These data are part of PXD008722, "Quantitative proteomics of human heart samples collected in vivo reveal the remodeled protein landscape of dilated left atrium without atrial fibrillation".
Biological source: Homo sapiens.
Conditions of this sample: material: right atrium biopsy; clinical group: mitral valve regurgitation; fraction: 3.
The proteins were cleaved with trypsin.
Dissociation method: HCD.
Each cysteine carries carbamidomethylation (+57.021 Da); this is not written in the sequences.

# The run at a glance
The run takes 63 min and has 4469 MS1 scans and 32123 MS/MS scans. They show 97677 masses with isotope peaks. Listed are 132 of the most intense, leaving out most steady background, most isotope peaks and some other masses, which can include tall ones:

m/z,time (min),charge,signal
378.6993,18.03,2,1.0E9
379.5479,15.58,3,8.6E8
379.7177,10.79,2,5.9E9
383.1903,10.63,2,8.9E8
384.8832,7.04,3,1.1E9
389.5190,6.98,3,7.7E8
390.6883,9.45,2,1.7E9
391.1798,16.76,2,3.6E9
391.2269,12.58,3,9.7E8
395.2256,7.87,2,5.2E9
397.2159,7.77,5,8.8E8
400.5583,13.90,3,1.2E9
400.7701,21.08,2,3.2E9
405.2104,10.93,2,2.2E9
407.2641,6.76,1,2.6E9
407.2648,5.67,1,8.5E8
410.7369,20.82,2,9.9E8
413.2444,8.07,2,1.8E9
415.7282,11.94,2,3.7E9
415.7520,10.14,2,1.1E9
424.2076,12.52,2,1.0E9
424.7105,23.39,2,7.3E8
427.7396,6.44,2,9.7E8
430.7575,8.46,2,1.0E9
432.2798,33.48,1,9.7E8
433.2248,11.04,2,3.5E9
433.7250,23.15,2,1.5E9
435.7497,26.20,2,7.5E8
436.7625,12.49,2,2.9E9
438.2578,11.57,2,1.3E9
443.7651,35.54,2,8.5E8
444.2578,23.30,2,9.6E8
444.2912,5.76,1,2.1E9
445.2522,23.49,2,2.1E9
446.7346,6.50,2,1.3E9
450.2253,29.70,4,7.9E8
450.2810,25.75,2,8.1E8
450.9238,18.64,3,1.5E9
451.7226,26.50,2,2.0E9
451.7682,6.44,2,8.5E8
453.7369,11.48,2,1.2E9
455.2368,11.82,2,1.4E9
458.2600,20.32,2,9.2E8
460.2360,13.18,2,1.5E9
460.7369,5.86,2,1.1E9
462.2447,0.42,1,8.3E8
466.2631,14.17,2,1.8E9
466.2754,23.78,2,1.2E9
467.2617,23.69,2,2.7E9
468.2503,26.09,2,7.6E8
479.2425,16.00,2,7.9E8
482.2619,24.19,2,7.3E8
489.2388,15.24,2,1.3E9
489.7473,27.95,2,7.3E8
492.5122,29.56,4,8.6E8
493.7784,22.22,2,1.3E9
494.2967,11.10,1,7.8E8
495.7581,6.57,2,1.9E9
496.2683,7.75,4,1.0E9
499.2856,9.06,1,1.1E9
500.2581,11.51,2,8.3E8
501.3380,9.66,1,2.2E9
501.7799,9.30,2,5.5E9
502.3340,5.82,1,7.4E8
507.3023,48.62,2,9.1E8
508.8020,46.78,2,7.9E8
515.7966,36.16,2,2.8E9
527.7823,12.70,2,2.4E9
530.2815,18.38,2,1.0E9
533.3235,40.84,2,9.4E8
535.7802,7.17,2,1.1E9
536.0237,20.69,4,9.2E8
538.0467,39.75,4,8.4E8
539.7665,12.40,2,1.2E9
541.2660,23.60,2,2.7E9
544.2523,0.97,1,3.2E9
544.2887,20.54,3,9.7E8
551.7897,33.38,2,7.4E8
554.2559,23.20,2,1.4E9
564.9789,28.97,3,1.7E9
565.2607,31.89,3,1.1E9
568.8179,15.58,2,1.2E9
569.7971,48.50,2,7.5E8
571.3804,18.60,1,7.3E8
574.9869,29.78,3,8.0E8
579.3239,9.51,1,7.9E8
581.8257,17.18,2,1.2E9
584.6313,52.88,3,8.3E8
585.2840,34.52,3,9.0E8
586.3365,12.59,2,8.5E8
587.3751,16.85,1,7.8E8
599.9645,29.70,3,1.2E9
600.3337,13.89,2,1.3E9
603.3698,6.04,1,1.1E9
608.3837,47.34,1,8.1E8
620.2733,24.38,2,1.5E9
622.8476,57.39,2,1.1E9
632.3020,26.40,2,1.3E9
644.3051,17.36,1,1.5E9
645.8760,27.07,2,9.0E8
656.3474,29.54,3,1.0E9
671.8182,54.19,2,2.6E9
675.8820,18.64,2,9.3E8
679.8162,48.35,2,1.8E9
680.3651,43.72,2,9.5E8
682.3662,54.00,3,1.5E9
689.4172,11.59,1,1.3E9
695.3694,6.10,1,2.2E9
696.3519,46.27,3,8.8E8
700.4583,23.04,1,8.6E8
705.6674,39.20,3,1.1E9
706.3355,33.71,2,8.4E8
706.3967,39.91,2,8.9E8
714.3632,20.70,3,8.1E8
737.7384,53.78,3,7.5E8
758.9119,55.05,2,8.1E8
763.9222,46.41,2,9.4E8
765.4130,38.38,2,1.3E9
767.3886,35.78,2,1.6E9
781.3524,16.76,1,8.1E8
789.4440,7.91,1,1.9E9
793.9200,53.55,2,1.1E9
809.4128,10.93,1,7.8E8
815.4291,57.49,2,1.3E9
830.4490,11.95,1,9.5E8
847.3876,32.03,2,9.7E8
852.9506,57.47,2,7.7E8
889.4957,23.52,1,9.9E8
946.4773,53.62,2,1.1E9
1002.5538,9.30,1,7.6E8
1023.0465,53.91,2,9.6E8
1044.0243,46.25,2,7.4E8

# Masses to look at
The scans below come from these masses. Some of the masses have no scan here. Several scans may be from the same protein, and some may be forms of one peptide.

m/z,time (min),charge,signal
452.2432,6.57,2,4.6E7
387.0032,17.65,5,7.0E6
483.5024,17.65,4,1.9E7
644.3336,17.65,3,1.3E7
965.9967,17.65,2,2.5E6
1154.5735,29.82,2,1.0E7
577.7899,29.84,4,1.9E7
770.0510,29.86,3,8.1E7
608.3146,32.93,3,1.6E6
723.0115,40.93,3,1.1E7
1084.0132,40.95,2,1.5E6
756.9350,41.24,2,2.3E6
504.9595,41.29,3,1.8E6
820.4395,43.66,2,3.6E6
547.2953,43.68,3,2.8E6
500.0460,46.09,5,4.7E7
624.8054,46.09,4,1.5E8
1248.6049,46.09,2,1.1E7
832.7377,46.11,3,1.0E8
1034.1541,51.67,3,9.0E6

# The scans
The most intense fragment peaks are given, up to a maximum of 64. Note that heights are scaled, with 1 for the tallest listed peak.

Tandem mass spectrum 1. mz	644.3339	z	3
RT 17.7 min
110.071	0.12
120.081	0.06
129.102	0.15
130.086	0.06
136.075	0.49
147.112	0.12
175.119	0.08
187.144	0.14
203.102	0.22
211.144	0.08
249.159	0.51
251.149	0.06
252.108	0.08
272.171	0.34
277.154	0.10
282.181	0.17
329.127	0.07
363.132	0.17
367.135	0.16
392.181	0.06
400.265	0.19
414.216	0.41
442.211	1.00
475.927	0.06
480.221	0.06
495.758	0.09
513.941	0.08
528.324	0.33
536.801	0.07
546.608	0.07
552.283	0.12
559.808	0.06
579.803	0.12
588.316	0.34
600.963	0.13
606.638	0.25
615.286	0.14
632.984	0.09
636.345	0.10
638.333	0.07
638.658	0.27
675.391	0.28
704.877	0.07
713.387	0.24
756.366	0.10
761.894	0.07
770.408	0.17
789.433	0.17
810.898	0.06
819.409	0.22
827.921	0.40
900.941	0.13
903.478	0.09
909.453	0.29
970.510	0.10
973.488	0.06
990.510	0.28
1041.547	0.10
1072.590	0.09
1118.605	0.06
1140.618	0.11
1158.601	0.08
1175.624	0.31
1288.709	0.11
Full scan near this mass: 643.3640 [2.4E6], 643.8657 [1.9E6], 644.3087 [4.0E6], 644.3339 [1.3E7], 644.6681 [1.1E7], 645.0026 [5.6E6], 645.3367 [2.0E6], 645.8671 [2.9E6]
What each peak is:
- 175.119: y1
- 272.171: y2
- 400.265: y3
- 528.324: y4
- 675.391: y5
- 789.433: y6
- 903.478: y7
- 990.510: y8
- 495.758: y8^2+
- 1118.605: y9
- 559.808: y9^2+
- 1175.624: y10
- 588.316: y10^2+
- 1288.709: y11
- 713.387: y12^2+
- 770.408: y13^2+
- 513.941: y13^3+
- 827.921: y14^2+
- 552.283: y14^3+
- 909.453: y15^2+
- 606.638: y15^3+
- 277.154: b2
- 392.181: b3
- 756.366: b6
- 973.488: y8-17
- 1158.601: y10-17
- 579.803: y10-17^2+
- 636.345: y11-17^2+
- 704.877: y12-17^2+
- 761.894: y13-17^2+
- 819.409: y14-17^2+
- 900.941: y15-17^2+
- 249.159: a2
- 638.333: precursor-18^3+
- 638.658: precursor-17^3+
- 251.149: internal HL
- 252.108: internal NH
- 367.135: internal DNH
- 480.221: internal DNHL
- 110.071: immonium H
- 120.081: immonium F
- 136.075: immonium Y
Proposed peptides: {"LYDNHLGKSNNFQKPR": 0.99}

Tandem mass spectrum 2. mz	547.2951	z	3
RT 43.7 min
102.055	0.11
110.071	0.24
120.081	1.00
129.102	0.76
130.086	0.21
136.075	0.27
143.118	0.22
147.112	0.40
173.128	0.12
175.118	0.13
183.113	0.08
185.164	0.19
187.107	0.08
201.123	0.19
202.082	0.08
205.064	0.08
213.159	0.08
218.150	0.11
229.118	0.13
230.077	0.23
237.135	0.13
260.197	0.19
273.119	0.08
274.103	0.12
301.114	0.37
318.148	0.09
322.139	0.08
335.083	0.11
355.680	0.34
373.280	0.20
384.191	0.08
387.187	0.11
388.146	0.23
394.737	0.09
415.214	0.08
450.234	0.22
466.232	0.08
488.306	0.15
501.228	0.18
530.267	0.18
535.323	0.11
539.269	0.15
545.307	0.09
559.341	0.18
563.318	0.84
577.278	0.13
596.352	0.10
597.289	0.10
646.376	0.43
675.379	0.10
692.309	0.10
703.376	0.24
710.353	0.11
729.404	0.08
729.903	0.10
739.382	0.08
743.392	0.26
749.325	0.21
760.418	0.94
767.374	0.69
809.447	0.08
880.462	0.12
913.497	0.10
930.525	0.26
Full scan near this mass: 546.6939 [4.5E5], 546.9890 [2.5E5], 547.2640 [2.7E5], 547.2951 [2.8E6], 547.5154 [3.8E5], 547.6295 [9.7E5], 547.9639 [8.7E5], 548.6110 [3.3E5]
What each peak is:
- 147.112: y1
- 260.197: y2
- 373.280: y3
- 488.306: y4
- 559.341: y5
- 646.376: y6
- 760.418: y7
- 930.525: y9
- 450.234: b4
- 563.318: b5
- 710.353: b6
- 355.680: b6^2+
- 767.374: b7
- 384.191: b7^2+
- 880.462: b8
- 129.102: y1-18
- 130.086: y1-17
- 743.392: y7-17
- 913.497: y9-17
- 545.307: b5-18
- 703.376: b7-64
- 535.323: a5
- 739.382: a7
- 201.123: internal DL-28
- 202.082: internal NS
- 205.064: internal M[Oxidation]G
- 229.118: internal DL
- 273.119: internal NSA
- 274.103: internal SAD
- 318.148: internal LM[Oxidation]G
- 322.139: internal SAY
- 387.187: internal SADL
- 388.146: internal NSAD
- 136.075: immonium Y
Proposed peptides: {"KSAYLM[Oxidation]GLNSADLLK": 0.99}

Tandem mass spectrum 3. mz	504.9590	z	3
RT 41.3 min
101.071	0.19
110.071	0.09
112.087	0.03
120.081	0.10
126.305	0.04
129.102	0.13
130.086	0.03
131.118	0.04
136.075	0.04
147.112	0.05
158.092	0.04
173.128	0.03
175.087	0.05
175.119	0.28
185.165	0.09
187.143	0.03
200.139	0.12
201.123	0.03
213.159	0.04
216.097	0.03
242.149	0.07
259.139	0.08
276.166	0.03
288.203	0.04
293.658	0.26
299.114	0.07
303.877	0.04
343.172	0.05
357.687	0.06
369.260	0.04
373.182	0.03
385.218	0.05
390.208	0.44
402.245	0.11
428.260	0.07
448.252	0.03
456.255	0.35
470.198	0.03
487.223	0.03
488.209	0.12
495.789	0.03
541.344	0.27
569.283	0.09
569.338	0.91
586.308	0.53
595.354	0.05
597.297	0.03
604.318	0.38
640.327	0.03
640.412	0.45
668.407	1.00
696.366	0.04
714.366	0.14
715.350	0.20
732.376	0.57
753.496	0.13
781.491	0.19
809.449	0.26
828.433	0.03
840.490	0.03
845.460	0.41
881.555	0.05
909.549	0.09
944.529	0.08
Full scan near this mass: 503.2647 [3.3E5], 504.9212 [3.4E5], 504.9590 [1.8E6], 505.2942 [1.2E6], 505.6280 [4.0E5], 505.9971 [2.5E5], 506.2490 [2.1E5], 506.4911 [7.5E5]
What each peak is:
- 175.119: y1
- 288.203: y2
- 402.245: y3
- 604.318: y4
- 732.376: y5
- 845.460: y6
- 944.529: y7
- 343.172: b3
- 456.255: b4
- 569.338: b5
- 668.407: b6
- 781.491: b7
- 909.549: b8
- 158.092: y1-17
- 385.218: y3-17
- 586.308: y4-18
- 715.350: y5-17
- 828.433: y6-17
- 276.166: b5-18^2+
- 428.260: a4
- 541.344: a5
- 640.412: a6
- 753.496: a7
- 881.555: a8
- 185.165: internal LV-28
- 213.159: internal LV
- 242.149: internal IQ
- 101.071: immonium Q
- 112.087: immonium R-17
Proposed peptides: {"RDALLVIQW[Oxidation]NIR": 0.90}

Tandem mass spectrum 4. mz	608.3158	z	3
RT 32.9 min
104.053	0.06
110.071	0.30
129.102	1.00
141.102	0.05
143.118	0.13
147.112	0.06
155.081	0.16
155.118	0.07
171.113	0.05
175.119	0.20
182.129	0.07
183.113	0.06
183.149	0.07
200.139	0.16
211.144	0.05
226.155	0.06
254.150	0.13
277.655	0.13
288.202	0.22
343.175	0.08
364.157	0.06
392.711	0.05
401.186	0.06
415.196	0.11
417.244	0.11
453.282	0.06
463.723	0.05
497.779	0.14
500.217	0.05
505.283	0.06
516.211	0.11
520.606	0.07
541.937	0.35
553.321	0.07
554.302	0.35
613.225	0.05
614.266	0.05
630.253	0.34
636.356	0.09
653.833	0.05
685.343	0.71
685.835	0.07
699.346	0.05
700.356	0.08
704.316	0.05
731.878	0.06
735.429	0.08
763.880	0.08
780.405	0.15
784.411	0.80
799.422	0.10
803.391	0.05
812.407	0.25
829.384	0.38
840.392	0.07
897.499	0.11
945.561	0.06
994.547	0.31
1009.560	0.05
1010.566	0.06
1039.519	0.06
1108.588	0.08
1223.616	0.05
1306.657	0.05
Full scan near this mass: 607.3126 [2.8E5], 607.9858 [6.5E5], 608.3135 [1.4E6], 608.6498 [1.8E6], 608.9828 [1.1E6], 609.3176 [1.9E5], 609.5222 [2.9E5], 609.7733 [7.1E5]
What each peak is:
- 175.119: y1
- 288.202: y2
- 417.244: y3
- 554.302: y4
- 277.655: y4^2+
- 685.343: y5
- 343.175: y5^2+
- 784.411: y6
- 392.711: y6^2+
- 897.499: y7
- 994.547: y8
- 497.779: y8^2+
- 1108.588: y9
- 1223.616: y10
- 685.835: y11^2+
- 763.880: y13^2+
- 812.407: y14^2+
- 541.937: y14^3+
- 200.139: b2
- 453.282: b5
- 829.384: b8
- 415.196: b8^2+
- 463.723: b9^2+
- 1039.519: b10
- 1306.657: y11-64
- 653.833: y11-64^2+
- 731.878: y13-64^2+
- 780.405: y14-64^2+
- 803.391: y14-18^2+
- 182.129: b2-18
- 183.113: b2-17
- 155.081: internal PG
- 183.149: internal PL-28
- 211.144: internal PL
- 254.150: internal PGV
- 401.186: internal PGVM[Oxidation]
- 516.211: internal PGVM[Oxidation]D
- 630.253: internal PGVM[Oxidation]DN
- 104.053: immonium M
- 110.071: immonium H
Proposed peptides: {"KAPGVM[Oxidation]DNPLVMHQ[Deamidated]LR": 0.98}

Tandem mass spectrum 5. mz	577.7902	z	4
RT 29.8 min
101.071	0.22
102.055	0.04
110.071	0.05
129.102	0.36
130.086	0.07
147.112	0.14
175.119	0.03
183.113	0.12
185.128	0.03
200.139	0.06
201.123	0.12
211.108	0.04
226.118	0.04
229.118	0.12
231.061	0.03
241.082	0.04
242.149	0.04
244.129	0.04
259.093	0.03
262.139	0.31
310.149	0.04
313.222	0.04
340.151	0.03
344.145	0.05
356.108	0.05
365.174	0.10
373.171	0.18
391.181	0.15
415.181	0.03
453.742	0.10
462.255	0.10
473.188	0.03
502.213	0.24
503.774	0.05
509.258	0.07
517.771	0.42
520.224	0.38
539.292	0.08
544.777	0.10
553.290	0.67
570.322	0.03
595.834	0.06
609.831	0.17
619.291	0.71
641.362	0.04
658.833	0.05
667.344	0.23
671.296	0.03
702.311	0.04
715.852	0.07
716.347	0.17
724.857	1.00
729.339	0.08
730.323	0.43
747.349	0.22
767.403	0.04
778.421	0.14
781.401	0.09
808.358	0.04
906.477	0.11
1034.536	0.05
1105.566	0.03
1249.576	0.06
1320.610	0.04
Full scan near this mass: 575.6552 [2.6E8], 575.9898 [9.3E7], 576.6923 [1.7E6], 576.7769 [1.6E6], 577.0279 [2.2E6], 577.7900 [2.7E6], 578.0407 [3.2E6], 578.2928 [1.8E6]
What each peak is:
- 147.112: y1
- 262.139: y2
- 391.181: y3
- 520.224: y4
- 619.291: y5
- 310.149: y5^2+
- 747.349: y6
- 200.139: b2
- 313.222: b3
- 570.322: b5
- 641.362: b6
- 778.421: b7
- 906.477: b8
- 453.742: b8^2+
- 1034.536: b9
- 517.771: b9^2+
- 1105.566: b10
- 553.290: b10^2+
- 609.831: b11^2+
- 667.344: b12^2+
- 724.857: b13^2+
- 781.401: b14^2+
- 129.102: y1-18
- 130.086: y1-17
- 244.129: y2-18
- 373.171: y3-18
- 502.213: y4-18
- 729.339: y6-18
- 730.323: y6-17
- 365.174: y6-18^2+
- 183.113: b2-17
- 509.258: b9-17^2+
- 544.777: b10-17^2+
- 658.833: b12-17^2+
- 715.852: b13-18^2+
- 716.347: b13-17^2+
- 185.128: internal AL
- 201.123: internal LD-28
- 229.118: internal LD
- 231.061: internal DD
- 241.082: internal EE-18
- 242.149: internal LQ
- 259.093: internal EE
- 344.145: internal LDD
- 415.181: internal ALDD
- 473.188: internal VEED
- 101.071: immonium Q
- 102.055: immonium E
- 110.071: immonium H
Proposed peptides: {"KALQEAHQQALDDLQVEEDK": 0.99}

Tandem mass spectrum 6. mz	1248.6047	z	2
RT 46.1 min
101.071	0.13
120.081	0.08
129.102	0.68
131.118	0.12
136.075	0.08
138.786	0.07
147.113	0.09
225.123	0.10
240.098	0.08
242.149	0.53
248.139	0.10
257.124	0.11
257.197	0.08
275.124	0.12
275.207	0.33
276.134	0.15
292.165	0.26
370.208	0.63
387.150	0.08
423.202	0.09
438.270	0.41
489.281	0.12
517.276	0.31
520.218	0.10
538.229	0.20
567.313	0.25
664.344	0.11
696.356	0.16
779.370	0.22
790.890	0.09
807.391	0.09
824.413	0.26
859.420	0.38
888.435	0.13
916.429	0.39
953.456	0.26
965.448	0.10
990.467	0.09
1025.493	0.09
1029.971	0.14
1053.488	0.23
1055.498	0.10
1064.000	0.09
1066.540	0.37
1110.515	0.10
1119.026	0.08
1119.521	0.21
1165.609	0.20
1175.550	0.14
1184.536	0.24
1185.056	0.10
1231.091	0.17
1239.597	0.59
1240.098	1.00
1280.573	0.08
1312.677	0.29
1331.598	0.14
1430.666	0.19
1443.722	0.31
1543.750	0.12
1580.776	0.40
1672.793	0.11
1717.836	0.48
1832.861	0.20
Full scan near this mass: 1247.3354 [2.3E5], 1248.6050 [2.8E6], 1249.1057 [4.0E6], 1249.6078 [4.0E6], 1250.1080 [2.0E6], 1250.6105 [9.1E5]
What each peak is:
- 147.113: y1
- 275.207: y2
- 438.270: y3
- 567.313: y4
- 696.356: y5
- 824.413: y6
- 953.456: y7
- 1066.540: y8
- 1165.609: y9
- 1312.677: y10
- 1443.722: y11
- 1580.776: y12
- 790.890: y12^2+
- 1717.836: y13
- 859.420: y13^2+
- 1832.861: y14
- 990.467: y15^2+
- 1064.000: y16^2+
- 242.149: b2
- 370.208: b3
- 517.276: b4
- 664.344: b5
- 779.370: b6
- 916.429: b7
- 1053.488: b8
- 1184.536: b9
- 1331.598: b10
- 1430.666: b11
- 1543.750: b12
- 1672.793: b13
- 965.448: b15^2+
- 1029.971: b16^2+
- 1175.550: b18^2+
- 129.102: y1-18
- 257.197: y2-18
- 807.391: y6-17
- 1055.498: y16-17^2+
- 1119.026: y17-18^2+
- 1119.521: y17-17^2+
- 225.123: b2-17
- 489.281: a4
- 888.435: a7
- 1025.493: a8
- 1239.597: precursor-18^2+
- 1240.098: precursor-17^2+
- 248.139: internal QF-28
- 257.124: internal QQ
- 275.124: internal HH
- 276.134: internal QF
- 292.165: internal YK
- 387.150: internal EQE
- 423.202: internal QFF
- 538.229: internal QFFN[Deamidated]
- 101.071: immonium Q
- 120.081: immonium F
- 136.075: immonium Y
Proposed peptides: {"LQQFFN[Deamidated]HHMFVLEQEEYKK": 0.99}

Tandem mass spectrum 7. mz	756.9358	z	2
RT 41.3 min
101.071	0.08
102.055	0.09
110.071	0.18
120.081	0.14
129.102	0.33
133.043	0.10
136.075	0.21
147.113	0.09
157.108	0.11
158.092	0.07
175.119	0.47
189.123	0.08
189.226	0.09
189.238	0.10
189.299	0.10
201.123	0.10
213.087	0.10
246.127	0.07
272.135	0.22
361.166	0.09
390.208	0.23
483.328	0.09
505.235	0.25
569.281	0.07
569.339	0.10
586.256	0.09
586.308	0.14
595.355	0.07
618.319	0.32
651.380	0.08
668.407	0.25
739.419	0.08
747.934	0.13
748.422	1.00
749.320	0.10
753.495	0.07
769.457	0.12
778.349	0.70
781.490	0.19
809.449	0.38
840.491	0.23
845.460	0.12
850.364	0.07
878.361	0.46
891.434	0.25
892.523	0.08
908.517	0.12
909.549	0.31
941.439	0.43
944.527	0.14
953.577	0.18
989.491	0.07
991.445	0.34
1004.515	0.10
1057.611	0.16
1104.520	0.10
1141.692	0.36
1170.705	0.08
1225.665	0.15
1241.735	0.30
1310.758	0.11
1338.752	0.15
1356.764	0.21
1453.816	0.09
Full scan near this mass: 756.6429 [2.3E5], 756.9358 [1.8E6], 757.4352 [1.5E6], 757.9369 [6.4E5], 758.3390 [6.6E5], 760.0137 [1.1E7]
The same neutral mass as scan 3, in a different charge state and at about the same time. Recurring here: scan 3's b5, b6, b7, b8, y1, y6 and y7.
What each peak is:
- 175.119: y1
- 845.460: y6
- 944.527: y7
- 1057.611: y8
- 1170.705: y9
- 1241.735: y10
- 1356.764: y11
- 272.135: b2
- 569.339: b5
- 668.407: b6
- 781.490: b7
- 909.549: b8
- 1225.665: b10
- 1338.752: b11
- 157.108: y1-18
- 158.092: y1-17
- 586.308: y4-18
- 651.380: b6-17
- 892.523: b8-17
- 753.495: a7
- 1310.758: a11
- 747.934: precursor-18^2+
- 748.422: precursor-17^2+
- 101.071: immonium Q
Proposed peptides: {"RDALLVIQW[Oxidation]NIR": 0.75}

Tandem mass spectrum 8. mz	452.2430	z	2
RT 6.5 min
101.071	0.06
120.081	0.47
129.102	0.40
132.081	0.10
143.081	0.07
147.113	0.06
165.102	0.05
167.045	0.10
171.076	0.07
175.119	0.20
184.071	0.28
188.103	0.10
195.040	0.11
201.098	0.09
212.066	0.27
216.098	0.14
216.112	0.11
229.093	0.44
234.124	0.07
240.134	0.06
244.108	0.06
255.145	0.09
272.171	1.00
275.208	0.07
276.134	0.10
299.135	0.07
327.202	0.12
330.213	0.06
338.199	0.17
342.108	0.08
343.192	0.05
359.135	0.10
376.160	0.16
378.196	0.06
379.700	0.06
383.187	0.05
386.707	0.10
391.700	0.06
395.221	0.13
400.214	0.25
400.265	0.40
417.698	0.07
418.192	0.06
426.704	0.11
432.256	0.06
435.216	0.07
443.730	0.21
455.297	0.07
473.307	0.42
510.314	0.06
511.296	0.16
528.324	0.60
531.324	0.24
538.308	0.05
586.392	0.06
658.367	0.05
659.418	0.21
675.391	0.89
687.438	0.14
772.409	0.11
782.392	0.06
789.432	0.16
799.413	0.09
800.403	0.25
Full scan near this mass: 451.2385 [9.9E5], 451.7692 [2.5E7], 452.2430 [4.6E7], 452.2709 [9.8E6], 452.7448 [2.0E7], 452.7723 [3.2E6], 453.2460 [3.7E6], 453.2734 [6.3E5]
Compared with scan 1, the neutral mass is about 1027.51 Da lighter. Shared peaks include that scan's y1, y2, y3, y4, y5 and y6.
What each peak is:
- 175.119: y1
- 272.171: y2
- 400.265: y3
- 528.324: y4
- 675.391: y5
- 338.199: y5^2+
- 789.432: y6
- 395.221: y6^2+
- 229.093: b2
- 376.160: b3
- 255.145: y2-17
- 510.314: y4-18
- 511.296: y4-17
- 658.367: y5-17
- 772.409: y6-17
- 386.707: y6-17^2+
- 212.066: b2-17
- 359.135: b3-17
- 201.098: a2
- 443.730: precursor-17^2+
- 276.134: internal FQ
- 101.071: immonium Q
- 120.081: immonium F
Proposed peptides: {"NNFQKPR": 0.99}

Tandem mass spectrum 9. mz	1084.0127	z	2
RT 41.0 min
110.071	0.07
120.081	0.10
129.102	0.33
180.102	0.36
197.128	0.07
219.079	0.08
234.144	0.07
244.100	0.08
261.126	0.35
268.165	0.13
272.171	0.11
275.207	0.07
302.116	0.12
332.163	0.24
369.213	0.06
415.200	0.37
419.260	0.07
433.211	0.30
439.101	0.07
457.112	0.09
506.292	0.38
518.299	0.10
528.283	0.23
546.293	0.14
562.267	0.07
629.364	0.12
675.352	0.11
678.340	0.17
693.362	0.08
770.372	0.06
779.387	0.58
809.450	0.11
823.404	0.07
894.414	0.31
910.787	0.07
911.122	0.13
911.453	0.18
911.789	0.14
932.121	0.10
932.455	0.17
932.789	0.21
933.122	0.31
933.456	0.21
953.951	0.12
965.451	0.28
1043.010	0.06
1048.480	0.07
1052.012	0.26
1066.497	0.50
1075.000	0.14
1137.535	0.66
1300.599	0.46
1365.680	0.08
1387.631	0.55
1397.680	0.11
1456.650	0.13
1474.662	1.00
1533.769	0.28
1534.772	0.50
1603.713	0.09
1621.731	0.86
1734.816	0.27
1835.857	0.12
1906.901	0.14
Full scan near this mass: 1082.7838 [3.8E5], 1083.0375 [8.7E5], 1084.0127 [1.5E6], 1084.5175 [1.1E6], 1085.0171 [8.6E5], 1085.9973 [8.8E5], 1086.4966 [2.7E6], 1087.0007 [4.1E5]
What each peak is:
- 234.144: y2
- 419.260: y4
- 506.292: y5
- 678.340: y7
- 779.387: y8
- 894.414: y9
- 965.451: y10
- 1066.497: y11
- 1137.535: y12
- 1300.599: y13
- 1387.631: y14
- 1474.662: y15
- 1621.731: y16
- 1734.816: y17
- 1835.857: y18
- 1906.901: y19
- 953.951: y19^2+
- 261.126: b2
- 332.163: b3
- 433.211: b4
- 546.293: b5
- 693.362: b6
- 129.102: y1-18
- 1048.480: y11-18
- 1456.650: y15-18
- 1603.713: y16-18
- 197.128: b2-64
- 268.165: b3-64
- 369.213: b4-64
- 415.200: b4-18
- 528.283: b5-18
- 629.364: b6-64
- 675.352: b6-18
- 518.299: a5
- 1052.012: precursor-64^2+
- 1075.000: precursor-18^2+
- 219.079: internal M[Oxidation]A
- 120.081: immonium F
Proposed peptides: {"LM[Oxidation]ATLFSSYATADTGDSGKSK": 0.99}

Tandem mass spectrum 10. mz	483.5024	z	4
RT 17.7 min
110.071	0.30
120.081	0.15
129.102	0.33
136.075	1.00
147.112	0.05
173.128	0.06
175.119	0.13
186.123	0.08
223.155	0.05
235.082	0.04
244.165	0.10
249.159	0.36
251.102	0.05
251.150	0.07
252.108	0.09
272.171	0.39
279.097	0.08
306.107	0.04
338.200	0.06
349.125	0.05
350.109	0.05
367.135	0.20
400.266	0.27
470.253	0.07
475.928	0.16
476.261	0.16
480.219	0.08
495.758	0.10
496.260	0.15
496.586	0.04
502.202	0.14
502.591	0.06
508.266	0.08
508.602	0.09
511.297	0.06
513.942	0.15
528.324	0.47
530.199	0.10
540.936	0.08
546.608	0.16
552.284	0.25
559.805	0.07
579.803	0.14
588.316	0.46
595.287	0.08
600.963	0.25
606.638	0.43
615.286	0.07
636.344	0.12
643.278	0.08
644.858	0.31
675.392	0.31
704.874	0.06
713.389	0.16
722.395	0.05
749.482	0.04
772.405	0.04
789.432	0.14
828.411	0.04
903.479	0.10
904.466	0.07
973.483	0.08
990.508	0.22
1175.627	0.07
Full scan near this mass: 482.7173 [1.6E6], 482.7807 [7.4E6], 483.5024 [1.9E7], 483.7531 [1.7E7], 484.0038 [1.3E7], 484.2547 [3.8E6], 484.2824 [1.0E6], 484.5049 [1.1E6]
The same neutral mass as scan 1, in a different charge state and at about the same time. The peaks in common include that scan's y8^2+, y9^2+, y10, y10^2+, y12^2+, y13^3+, y14^3+ and y15^3+.
What each peak is:
- 175.119: y1
- 272.171: y2
- 400.266: y3
- 528.324: y4
- 675.392: y5
- 338.200: y5^2+
- 789.432: y6
- 903.479: y7
- 990.508: y8
- 495.758: y8^2+
- 559.805: y9^2+
- 1175.627: y10
- 588.316: y10^2+
- 644.858: y11^2+
- 713.389: y12^2+
- 475.928: y12^3+
- 513.942: y13^3+
- 552.284: y14^3+
- 606.638: y15^3+
- 643.278: b5
- 511.297: y4-17
- 772.405: y6-17
- 973.483: y8-17
- 579.803: y10-17^2+
- 636.344: y11-17^2+
- 704.874: y12-17^2+
- 249.159: a2
- 615.286: a5
- 186.123: internal GK
- 223.155: internal HL-28
- 251.102: internal YD-28
- 251.150: internal HL
- 252.108: internal NH
- 279.097: internal YD
- 367.135: internal DNH
- 480.219: internal DNHL
- 530.199: internal YDNH
- 110.071: immonium H
- 120.081: immonium F
- 136.075: immonium Y
- 476.261: y12^3+ isotope
Proposed peptides: {"LYDNHLGKSNNFQKPR": 0.99}

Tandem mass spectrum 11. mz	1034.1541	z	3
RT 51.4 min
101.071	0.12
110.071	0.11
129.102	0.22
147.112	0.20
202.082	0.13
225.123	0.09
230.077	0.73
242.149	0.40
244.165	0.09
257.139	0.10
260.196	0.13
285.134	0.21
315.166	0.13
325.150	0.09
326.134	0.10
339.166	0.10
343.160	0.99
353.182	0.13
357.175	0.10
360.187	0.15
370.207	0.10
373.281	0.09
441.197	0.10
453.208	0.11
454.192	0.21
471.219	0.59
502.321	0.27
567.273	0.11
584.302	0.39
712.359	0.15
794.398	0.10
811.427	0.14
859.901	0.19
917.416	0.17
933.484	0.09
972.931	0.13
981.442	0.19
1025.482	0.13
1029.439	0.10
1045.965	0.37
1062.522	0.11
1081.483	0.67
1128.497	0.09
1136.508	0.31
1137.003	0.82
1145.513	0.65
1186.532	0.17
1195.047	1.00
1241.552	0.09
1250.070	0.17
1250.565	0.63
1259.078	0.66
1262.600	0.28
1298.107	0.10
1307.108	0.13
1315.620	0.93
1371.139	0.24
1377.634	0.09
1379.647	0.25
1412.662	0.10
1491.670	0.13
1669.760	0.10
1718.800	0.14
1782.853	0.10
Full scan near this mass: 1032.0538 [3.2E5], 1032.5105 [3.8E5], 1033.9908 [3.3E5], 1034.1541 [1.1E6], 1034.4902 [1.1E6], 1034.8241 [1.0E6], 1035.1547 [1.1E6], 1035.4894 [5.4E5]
What each peak is:
- 147.112: y1
- 260.196: y2
- 373.281: y3
- 502.321: y4
- 933.484: y7
- 1062.522: y8
- 1262.600: y10
- 1377.634: y11
- 1491.670: y12
- 1718.800: y14
- 859.901: y14^2+
- 917.416: y15^2+
- 981.442: y16^2+
- 1045.965: y17^2+
- 1081.483: y18^2+
- 1145.513: y19^2+
- 1195.047: y20^2+
- 1259.078: y21^2+
- 1315.620: y22^2+
- 1379.647: y23^2+
- 230.077: b2
- 343.160: b3
- 471.219: b4
- 584.302: b5
- 712.359: b6
- 811.427: b7
- 129.102: y1-18
- 972.931: y16-17^2+
- 1136.508: y19-18^2+
- 1137.003: y19-17^2+
- 1186.532: y20-17^2+
- 1250.070: y21-18^2+
- 1250.565: y21-17^2+
- 1307.108: y22-17^2+
- 1371.139: y23-17^2+
- 325.150: b3-18
- 326.134: b3-17
- 453.208: b4-18
- 454.192: b4-17
- 567.273: b5-17
- 794.398: b7-17
- 202.082: a2
- 315.166: a3
- 242.149: internal LQ
- 357.175: internal DLQ
- 370.207: internal QLQ
- 101.071: immonium Q
Proposed peptides: {"NDLQLQVQAEQDNLNDAEERCDQ[Deamidated]LIK": 0.99}

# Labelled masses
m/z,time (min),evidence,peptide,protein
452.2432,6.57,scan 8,NNFQKPR,MYH6
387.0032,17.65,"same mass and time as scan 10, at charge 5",LYDNHLGKSNNFQKPR,MYH6
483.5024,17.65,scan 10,LYDNHLGKSNNFQKPR,MYH6
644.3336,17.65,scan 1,LYDNHLGKSNNFQKPR,MYH6
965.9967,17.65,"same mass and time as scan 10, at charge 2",LYDNHLGKSNNFQKPR,MYH6
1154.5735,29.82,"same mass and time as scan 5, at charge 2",KALQEAHQQALDDLQVEEDK,MYH6
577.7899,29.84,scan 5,KALQEAHQQALDDLQVEEDK,MYH6
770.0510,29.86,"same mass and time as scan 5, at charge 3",KALQEAHQQALDDLQVEEDK,MYH6
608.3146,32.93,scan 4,KAPGVM[Oxidation]DNPLVMHQ[Deamidated]LR,MYH6
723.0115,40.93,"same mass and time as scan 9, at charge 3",LM[Oxidation]ATLFSSYATADTGDSGKSK,MYH6
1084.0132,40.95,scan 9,LM[Oxidation]ATLFSSYATADTGDSGKSK,MYH6
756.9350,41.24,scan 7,RDALLVIQW[Oxidation]NIR (uncertain),"MYH6, if the peptide is right"
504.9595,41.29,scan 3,RDALLVIQW[Oxidation]NIR,MYH6
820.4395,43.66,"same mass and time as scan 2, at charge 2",KSAYLM[Oxidation]GLNSADLLK,MYH6 (or a close relative)
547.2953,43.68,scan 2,KSAYLM[Oxidation]GLNSADLLK,MYH6 (or a close relative)
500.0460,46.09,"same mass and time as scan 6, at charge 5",LQQFFN[Deamidated]HHMFVLEQEEYKK,MYH6 (or a close relative)
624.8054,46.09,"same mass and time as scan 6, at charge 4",LQQFFN[Deamidated]HHMFVLEQEEYKK,MYH6 (or a close relative)
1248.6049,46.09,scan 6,LQQFFN[Deamidated]HHMFVLEQEEYKK,MYH6 (or a close relative)
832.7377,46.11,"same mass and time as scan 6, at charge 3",LQQFFN[Deamidated]HHMFVLEQEEYKK,MYH6 (or a close relative)
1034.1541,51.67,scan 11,NDLQLQVQAEQDNLNDAEERCDQ[Deamidated]LIK,MYH6

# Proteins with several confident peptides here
- Scans 1, 2, 3, 4, 5, 6, 8, 9, 10 and 11: 9 peptides of Myosin-6 (MYH6, P13533). These scans cover residues 384-398, 486-504, 553-568, 617-637, 681-696, 810-821, 887-912 and 999-1018 of its 1939 residues. 2 of the peptides could also come from a close relative. Scan 7 may belong here too.